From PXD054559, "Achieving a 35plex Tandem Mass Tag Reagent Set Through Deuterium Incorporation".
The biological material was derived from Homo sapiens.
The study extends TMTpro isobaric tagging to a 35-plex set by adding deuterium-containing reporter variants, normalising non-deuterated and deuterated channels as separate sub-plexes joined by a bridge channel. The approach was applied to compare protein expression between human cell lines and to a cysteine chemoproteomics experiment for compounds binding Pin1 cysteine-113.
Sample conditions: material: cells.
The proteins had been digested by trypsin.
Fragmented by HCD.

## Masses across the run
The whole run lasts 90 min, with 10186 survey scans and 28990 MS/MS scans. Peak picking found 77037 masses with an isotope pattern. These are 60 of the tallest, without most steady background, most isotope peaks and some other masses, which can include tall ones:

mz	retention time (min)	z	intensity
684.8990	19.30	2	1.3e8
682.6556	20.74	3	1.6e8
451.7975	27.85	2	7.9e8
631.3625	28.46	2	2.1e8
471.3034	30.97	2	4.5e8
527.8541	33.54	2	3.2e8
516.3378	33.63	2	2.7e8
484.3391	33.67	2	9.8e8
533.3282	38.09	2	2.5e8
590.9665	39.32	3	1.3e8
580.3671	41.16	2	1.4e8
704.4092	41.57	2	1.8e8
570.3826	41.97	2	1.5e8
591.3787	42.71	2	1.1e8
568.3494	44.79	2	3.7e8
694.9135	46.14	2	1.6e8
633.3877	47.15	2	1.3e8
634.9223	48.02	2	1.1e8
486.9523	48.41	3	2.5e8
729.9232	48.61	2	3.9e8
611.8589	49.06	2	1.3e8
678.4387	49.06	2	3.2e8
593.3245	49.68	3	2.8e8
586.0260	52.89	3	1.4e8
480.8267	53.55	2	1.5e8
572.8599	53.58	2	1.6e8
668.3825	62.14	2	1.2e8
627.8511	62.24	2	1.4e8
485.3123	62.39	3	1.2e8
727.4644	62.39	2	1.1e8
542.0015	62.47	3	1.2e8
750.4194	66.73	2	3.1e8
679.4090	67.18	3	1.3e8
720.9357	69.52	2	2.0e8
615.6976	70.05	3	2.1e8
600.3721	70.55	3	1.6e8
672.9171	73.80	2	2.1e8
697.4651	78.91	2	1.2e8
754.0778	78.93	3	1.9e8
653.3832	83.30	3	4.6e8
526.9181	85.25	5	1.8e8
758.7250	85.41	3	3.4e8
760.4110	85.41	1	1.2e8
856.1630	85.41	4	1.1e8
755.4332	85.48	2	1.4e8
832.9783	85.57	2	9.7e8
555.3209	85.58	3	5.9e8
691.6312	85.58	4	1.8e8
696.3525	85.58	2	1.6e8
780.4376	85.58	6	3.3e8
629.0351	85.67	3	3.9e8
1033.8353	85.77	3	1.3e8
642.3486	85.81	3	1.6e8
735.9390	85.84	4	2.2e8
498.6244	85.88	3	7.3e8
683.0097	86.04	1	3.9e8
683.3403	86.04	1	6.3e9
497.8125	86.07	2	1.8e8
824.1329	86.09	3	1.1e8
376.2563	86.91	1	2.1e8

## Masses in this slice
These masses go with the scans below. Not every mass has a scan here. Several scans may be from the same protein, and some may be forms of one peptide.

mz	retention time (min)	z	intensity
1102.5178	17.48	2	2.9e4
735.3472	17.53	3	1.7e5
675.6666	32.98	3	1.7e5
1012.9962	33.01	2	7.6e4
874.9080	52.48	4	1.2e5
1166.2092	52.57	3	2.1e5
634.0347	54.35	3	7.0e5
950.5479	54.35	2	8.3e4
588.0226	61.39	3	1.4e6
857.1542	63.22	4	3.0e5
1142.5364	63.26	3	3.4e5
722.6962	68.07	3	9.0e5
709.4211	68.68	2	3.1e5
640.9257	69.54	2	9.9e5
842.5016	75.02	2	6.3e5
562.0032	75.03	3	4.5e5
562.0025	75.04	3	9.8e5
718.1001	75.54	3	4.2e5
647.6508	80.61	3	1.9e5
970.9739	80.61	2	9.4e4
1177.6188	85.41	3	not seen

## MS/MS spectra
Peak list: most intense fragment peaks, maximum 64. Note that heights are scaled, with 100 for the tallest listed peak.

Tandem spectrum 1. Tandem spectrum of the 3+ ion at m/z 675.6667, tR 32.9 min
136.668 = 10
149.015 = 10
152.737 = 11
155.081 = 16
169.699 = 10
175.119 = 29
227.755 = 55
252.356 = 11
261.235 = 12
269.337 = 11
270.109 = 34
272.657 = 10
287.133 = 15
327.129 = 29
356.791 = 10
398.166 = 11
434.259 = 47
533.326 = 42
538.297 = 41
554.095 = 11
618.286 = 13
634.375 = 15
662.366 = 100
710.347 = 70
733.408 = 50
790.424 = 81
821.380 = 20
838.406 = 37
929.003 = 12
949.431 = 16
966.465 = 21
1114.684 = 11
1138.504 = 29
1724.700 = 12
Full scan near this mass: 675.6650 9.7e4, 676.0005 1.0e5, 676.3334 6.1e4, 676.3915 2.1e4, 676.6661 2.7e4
Best match: (+304.21)-EVEAGPGDQQGDSYLR
ID confidence: high
Other contenders: n/a
Protein: WD repeat-containing protein 62 (WDR62, O43379)
Identified fragments:
175.119: y1
538.297: y4
710.347: y6
838.406: y7
966.465: y8
1138.504: y10
618.286: y11++
434.259: b1
533.326: b2
662.366: b3
733.408: b4
790.424: b5
821.380: y7-NH3
949.431: y8-NH3
634.375: a3
155.081: int GP
270.109: int PGD
327.129: int GPGD
398.166: int PGDQ

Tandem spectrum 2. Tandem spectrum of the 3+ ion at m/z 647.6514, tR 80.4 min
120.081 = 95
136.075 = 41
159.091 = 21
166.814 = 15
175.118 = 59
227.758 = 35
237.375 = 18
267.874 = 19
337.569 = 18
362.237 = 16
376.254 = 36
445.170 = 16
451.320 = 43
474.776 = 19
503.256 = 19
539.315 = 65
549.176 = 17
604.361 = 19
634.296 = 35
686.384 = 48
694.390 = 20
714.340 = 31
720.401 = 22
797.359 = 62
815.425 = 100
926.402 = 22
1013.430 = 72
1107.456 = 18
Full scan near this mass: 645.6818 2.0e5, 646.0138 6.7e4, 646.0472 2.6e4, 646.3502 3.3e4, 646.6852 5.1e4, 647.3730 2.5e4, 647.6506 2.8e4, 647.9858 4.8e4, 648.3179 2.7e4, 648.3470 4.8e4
Best match: (+304.21)-AYFELSEYMQAER
ID confidence: high
Other contenders: n/a
Protein: Cell division cycle protein 27 homolog (CDC27, P30260)
Identified fragments:
175.118: y1
503.256: y4
634.296: y5
797.359: y6
926.402: y7
1013.430: y8
376.254: b1
539.315: b2
686.384: b3
815.425: b4
120.081: immonium F
136.075: immonium Y

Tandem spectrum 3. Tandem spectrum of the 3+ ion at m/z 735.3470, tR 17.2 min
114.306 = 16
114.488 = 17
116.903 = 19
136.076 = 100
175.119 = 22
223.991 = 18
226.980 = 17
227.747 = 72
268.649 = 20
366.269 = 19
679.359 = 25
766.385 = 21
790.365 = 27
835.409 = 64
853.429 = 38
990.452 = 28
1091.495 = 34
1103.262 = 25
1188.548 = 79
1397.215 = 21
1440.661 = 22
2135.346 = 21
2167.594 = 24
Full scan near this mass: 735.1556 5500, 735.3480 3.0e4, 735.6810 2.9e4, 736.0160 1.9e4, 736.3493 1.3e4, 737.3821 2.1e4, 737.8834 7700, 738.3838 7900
Best match: (+304.21)-ASSESSYPTAESQAEAER
ID confidence: fairly high
Other contenders: n/a
Protein: mRNA export factor GLE1 (GLE1, Q53GS7)
Identified fragments:
175.119: y1
790.365: y7
990.452: y9
1091.495: y10
1188.548: y11
679.359: b4
766.385: b5
853.429: b6
835.409: b6-H2O
136.076: immonium Y

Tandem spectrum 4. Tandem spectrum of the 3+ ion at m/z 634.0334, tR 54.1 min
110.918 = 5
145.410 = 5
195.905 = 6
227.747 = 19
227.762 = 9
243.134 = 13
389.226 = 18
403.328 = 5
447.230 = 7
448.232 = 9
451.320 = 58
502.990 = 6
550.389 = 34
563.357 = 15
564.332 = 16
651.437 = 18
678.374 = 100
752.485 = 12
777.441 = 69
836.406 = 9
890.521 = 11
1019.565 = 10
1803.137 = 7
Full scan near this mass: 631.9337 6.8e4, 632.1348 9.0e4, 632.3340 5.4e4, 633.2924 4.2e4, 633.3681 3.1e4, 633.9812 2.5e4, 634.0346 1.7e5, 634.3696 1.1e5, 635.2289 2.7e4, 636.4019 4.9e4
Best match: (+304.21)-STANVLEETTVK(+304.21)
ID confidence: high
Other contenders: n/a
Protein: Remodeling and spacing factor 1 (RSF1, Q96T23)
Identified fragments:
451.320: y1
550.389: y2
651.437: y3
752.485: y4
564.332: b3
678.374: b4
777.441: b5
890.521: b6
1019.565: b7
243.134: int LE

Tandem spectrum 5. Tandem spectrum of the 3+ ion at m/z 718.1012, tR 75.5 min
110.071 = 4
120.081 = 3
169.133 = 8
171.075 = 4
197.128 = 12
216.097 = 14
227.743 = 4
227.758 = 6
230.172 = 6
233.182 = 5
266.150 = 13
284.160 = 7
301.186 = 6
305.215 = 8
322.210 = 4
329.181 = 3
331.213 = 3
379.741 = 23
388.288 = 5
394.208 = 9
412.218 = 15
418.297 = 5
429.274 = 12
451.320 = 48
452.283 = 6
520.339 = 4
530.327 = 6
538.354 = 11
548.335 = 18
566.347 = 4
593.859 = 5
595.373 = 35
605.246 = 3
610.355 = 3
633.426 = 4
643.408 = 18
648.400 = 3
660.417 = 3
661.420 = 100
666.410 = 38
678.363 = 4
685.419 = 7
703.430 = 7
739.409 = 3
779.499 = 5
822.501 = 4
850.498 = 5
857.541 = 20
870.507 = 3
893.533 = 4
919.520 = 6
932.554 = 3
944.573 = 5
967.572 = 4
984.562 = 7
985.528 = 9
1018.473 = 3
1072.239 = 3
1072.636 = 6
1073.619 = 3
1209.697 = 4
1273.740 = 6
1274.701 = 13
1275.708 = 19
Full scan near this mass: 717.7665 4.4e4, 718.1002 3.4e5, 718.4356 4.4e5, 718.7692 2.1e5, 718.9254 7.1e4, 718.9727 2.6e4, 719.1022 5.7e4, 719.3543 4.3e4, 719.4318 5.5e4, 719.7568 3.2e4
Best match: (+304.21)-AATIPVSQISTIAGSK(+304.21)
ID confidence: high
Other contenders: n/a
Protein: mRNA export factor GLE1 (GLE1, Q53GS7)
Identified fragments:
451.320: y1
538.354: y2
595.373: y3
666.410: y4
779.499: y5
967.572: y7
548.335: b3
661.420: b4
857.541: b6
944.573: b7
1072.636: b8
648.400: y4-H2O
429.274: b2-H2O
530.327: b3-H2O
643.408: b4-H2O
520.339: a3
633.426: a4
169.133: int PV-CO
197.128: int PV
216.097: int SQ
266.150: int PVS-H2O
284.160: int PVS
329.181: int SQI
412.218: int PVSQ
305.215: cleaved tag

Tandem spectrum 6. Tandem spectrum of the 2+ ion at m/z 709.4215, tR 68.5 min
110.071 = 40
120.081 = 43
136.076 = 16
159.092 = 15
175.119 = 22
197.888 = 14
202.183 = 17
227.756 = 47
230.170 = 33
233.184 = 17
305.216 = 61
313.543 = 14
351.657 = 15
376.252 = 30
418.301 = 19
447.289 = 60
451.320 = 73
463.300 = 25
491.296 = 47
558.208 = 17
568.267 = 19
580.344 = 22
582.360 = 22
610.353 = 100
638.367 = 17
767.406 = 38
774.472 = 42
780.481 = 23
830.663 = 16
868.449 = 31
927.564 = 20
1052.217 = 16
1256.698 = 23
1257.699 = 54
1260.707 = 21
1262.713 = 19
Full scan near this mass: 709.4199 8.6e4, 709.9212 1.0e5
Best match: no peptide assigned

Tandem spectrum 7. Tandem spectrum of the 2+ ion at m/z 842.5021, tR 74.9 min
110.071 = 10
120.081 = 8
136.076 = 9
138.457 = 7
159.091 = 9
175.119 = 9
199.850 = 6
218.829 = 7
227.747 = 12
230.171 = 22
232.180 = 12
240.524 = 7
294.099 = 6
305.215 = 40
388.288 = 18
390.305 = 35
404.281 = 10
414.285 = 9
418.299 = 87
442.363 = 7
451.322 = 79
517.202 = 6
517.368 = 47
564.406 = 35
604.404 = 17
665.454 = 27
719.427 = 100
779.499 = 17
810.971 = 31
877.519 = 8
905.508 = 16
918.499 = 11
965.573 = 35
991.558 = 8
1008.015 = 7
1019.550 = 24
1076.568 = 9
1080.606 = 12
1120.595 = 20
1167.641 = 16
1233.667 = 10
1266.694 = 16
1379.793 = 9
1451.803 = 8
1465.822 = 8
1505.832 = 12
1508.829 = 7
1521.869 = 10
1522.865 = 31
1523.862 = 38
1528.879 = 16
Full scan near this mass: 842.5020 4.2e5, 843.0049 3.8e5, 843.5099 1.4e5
Best match: (+304.21)-LVSDWNTLK(+304.21)
ID confidence: high
Other contenders: n/a
Protein: Bargin (BARGIN, Q6ZT62) (or a close relative)
Identified fragments:
451.322: y1
564.406: y2
665.454: y3
779.499: y4
965.573: y5
1080.606: y6
1167.641: y7
1266.694: y8
418.299: b1
517.368: b2
604.404: b3
719.427: b4
905.508: b5
1019.550: b6
1120.595: b7
390.305: a1
877.519: a5
991.558: a6
517.202: int DWNT
159.091: immonium W
305.215: cleaved tag

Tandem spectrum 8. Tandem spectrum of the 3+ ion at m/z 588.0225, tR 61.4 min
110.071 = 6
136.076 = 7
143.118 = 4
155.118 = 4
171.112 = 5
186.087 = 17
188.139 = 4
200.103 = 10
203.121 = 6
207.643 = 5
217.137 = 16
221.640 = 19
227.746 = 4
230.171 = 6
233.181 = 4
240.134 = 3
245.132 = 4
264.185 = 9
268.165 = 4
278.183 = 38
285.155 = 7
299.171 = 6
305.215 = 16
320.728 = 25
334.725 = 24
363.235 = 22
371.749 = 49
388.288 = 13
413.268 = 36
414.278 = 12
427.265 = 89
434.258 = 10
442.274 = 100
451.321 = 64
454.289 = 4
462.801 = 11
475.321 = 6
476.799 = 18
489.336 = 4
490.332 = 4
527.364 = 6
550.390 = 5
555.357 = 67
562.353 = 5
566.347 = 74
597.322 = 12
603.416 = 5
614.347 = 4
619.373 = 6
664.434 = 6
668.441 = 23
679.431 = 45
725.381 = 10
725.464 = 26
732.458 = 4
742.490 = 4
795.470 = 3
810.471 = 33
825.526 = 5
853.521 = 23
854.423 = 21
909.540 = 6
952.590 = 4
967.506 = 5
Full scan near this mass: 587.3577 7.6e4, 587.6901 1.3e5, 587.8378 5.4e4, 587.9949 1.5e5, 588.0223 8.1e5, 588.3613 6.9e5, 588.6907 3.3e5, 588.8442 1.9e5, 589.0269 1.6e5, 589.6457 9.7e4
Best match: (+304.21)-HLIGQVMIDK(+304.21)
ID confidence: high
Other contenders: n/a
Protein: tRNA (guanine(37)-N(1))-methyltransferase (TRMT5, Q32P41)
Identified fragments:
451.321: y1
566.347: y2
679.431: y3
810.471: y4
909.540: y5
442.274: b1
221.640: b1++
555.357: b2
278.183: b2++
668.441: b3
334.725: b3++
725.464: b4
363.235: b4++
853.521: b5
427.265: b5++
952.590: b6
476.799: b6++
414.278: a1
527.364: a2
825.526: a5
143.118: int IG-CO
171.112: int IG
186.087: int GQ
217.137: int MI-CO
245.132: int MI
285.155: int GQV
299.171: int IGQ
110.071: immonium H
305.215: cleaved tag

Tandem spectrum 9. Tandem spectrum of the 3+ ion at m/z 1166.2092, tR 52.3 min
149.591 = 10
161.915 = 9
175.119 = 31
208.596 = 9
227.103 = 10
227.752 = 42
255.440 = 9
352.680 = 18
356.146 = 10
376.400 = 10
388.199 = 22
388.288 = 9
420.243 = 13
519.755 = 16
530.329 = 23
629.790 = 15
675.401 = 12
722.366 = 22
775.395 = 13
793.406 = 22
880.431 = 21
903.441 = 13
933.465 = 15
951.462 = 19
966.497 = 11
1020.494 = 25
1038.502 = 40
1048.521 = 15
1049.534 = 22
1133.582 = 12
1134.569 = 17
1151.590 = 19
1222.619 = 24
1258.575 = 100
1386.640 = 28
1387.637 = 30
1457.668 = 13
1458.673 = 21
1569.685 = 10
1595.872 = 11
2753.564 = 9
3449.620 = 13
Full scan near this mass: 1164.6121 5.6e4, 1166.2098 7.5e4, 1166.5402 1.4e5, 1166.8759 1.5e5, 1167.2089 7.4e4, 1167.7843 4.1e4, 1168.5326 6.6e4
Best match: (+304.21)-DNSTASASLASNGTSGGQEAGAPEEEEDELLR
ID confidence: fairly high
Other contenders: n/a
Protein: Remodeling and spacing factor 1 (RSF1, Q96T23)
Identified fragments:
175.119: y1
530.329: y4
903.441: y7
1258.575: y10
629.790: y10++
1386.640: y12
1457.668: y13
420.243: b1
722.366: b4
793.406: b5
880.431: b6
951.462: b7
1038.502: b8
1151.590: b9
1222.619: b10
1569.685: y14-NH3
775.395: b5-H2O
933.465: b7-H2O
1020.494: b8-H2O
1133.582: b9-H2O
1134.569: b9-NH3
227.103: int PE
356.146: int PEE
1387.637: y12 M+1
1458.673: y13 M+1

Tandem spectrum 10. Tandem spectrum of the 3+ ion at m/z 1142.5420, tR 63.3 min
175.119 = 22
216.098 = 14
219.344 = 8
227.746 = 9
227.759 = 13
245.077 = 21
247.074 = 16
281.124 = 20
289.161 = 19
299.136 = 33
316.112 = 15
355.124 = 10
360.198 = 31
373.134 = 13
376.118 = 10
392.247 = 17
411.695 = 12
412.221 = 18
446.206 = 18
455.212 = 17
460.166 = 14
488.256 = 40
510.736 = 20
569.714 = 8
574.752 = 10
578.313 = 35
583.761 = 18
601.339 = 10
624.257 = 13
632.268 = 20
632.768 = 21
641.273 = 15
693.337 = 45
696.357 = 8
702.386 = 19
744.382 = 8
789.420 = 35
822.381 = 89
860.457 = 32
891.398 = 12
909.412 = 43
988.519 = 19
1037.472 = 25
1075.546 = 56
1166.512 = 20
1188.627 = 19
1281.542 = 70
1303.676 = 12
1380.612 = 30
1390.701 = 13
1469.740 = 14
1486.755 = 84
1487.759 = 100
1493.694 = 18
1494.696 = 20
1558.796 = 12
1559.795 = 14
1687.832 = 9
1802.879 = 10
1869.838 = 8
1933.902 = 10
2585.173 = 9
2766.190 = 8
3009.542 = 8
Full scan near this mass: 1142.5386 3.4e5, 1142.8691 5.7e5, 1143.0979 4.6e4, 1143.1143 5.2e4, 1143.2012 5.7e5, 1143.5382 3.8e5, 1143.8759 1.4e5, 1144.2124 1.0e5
Best match: (+304.21)-SGEDESQEDVLMDEAPSNLSQASTLQANR
ID confidence: high
Other contenders: n/a
Protein: E3 ubiquitin-protein ligase HUWE1 (HUWE1, Q7Z6Z7)
Identified fragments:
175.119: y1
289.161: y2
360.198: y3
488.256: y4
601.339: y5
702.386: y6
789.420: y7
860.457: y8
988.519: y9
1075.546: y10
1188.627: y11
1486.755: y14
392.247: b1
578.313: b3
693.337: b4
822.381: b5
909.412: b6
1037.472: b7
1166.512: b8
1281.542: b9
1380.612: b10
1493.694: b11
1469.740: y14-NH3
891.398: b6-H2O
216.098: int SQ
245.077: int ED
247.074: int MD
281.124: int PSN-H2O
299.136: int PSN
316.112: int DEA
355.124: int QED-H2O
373.134: int QED
376.118: int MDE
412.221: int PSNL
460.166: int DESQ
1487.759: y14 M+1
1494.696: b11 M+1

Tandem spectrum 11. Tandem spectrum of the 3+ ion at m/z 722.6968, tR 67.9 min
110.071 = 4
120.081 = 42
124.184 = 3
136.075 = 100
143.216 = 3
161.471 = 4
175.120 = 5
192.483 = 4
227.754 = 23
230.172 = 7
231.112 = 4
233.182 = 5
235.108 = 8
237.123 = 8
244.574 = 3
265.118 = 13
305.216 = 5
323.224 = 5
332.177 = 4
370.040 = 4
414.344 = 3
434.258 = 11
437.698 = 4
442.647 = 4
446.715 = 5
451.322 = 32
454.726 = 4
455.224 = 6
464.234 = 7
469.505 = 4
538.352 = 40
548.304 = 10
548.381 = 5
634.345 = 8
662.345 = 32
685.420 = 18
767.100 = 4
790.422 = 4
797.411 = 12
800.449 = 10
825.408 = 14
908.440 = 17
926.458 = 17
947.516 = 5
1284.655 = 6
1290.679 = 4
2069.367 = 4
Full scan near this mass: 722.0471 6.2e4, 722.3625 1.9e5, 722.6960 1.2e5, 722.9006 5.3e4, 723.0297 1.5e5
Best match: (+304.21)-ENNYTYEFDFSK(+304.21) selected as M+1
ID confidence: high
Other contenders: n/a
Protein: tRNA (guanine(37)-N(1))-methyltransferase (TRMT5, Q32P41)
Identified fragments:
451.322: y1
538.352: y2
685.420: y3
800.449: y4
947.516: y5
434.258: b1
548.304: b2
662.345: b3
825.408: b4
926.458: b5
908.440: b5-H2O
634.345: a3
797.411: a4
235.108: int FS
237.123: int YT-CO
265.118: int YT
120.081: immonium F
136.075: immonium Y
305.216: cleaved tag

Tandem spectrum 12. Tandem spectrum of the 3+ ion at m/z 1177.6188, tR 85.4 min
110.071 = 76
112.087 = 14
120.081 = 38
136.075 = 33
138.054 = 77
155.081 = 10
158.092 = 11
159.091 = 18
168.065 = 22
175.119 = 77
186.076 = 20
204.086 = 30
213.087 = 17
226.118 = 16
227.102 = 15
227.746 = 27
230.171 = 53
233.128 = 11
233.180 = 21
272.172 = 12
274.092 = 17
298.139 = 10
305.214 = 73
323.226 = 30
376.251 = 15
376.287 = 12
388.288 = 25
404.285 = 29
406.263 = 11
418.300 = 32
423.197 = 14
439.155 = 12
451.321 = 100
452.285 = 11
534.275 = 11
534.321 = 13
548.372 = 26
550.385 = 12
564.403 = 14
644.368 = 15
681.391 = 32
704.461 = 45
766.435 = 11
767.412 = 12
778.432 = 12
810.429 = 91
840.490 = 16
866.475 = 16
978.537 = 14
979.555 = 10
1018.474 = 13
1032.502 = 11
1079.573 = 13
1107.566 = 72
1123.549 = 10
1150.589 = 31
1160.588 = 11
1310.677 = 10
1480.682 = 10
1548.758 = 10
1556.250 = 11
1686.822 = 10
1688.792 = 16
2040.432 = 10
Best match: none found

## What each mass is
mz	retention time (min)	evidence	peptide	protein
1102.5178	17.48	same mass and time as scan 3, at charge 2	(+304.21)-ASSESSYPTAESQAEAER	GLE1
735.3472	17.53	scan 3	(+304.21)-ASSESSYPTAESQAEAER	GLE1
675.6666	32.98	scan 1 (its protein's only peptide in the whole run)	(+304.21)-EVEAGPGDQQGDSYLR	WDR62 (rests on one peptide)
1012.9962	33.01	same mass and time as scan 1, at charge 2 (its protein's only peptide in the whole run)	(+304.21)-EVEAGPGDQQGDSYLR	WDR62 (rests on one peptide)
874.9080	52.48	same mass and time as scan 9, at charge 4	(+304.21)-DNSTASASLASNGTSGGQEAGAPEEEEDELLR	RSF1
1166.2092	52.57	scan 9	(+304.21)-DNSTASASLASNGTSGGQEAGAPEEEEDELLR	RSF1
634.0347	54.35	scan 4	(+304.21)-STANVLEETTVK(+304.21)	RSF1
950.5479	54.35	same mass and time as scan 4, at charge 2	(+304.21)-STANVLEETTVK(+304.21)	RSF1
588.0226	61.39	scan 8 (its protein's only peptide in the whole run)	(+304.21)-HLIGQVMIDK(+304.21)	TRMT5 (rests on one peptide)
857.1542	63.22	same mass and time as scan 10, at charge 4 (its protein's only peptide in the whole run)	(+304.21)-SGEDESQEDVLMDEAPSNLSQASTLQANR	HUWE1 (rests on one peptide)
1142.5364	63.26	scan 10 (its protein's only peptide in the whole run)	(+304.21)-SGEDESQEDVLMDEAPSNLSQASTLQANR	HUWE1 (rests on one peptide)
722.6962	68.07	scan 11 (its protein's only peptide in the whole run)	(+304.21)-ENNYTYEFDFSK(+304.21) selected as M+1	TRMT5 (rests on one peptide)
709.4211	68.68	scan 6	not assigned	-
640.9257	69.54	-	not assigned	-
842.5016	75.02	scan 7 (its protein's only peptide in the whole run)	(+304.21)-LVSDWNTLK(+304.21)	BARGIN (or a close relative) (rests on one peptide)
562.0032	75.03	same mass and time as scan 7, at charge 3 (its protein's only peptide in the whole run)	(+304.21)-LVSDWNTLK(+304.21)	BARGIN (or a close relative) (rests on one peptide)
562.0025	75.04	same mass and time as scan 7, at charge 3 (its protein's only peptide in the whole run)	(+304.21)-LVSDWNTLK(+304.21)	BARGIN (or a close relative) (rests on one peptide)
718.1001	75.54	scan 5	(+304.21)-AATIPVSQISTIAGSK(+304.21)	GLE1
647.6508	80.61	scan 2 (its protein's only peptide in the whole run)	(+304.21)-AYFELSEYMQAER	CDC27 (rests on one peptide)
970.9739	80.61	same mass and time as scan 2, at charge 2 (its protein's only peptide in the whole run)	(+304.21)-AYFELSEYMQAER	CDC27 (rests on one peptide)
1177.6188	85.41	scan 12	not assigned	-

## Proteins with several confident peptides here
- Scans 3 and 5: 2 peptides of mRNA export factor GLE1 (GLE1, Q53GS7). These scans cover residues 296-313 and 425-440 of its 698 residues.
- Scans 4 and 9: 2 peptides of Remodeling and spacing factor 1 (RSF1, Q96T23). These scans cover residues 266-277 and 1396-1427 of its 1441 residues.
- Scans 8 and 11: 2 peptides of tRNA (guanine(37)-N(1))-methyltransferase (TRMT5, Q32P41). These scans cover residues 220-229 and 267-278 of its 509 residues.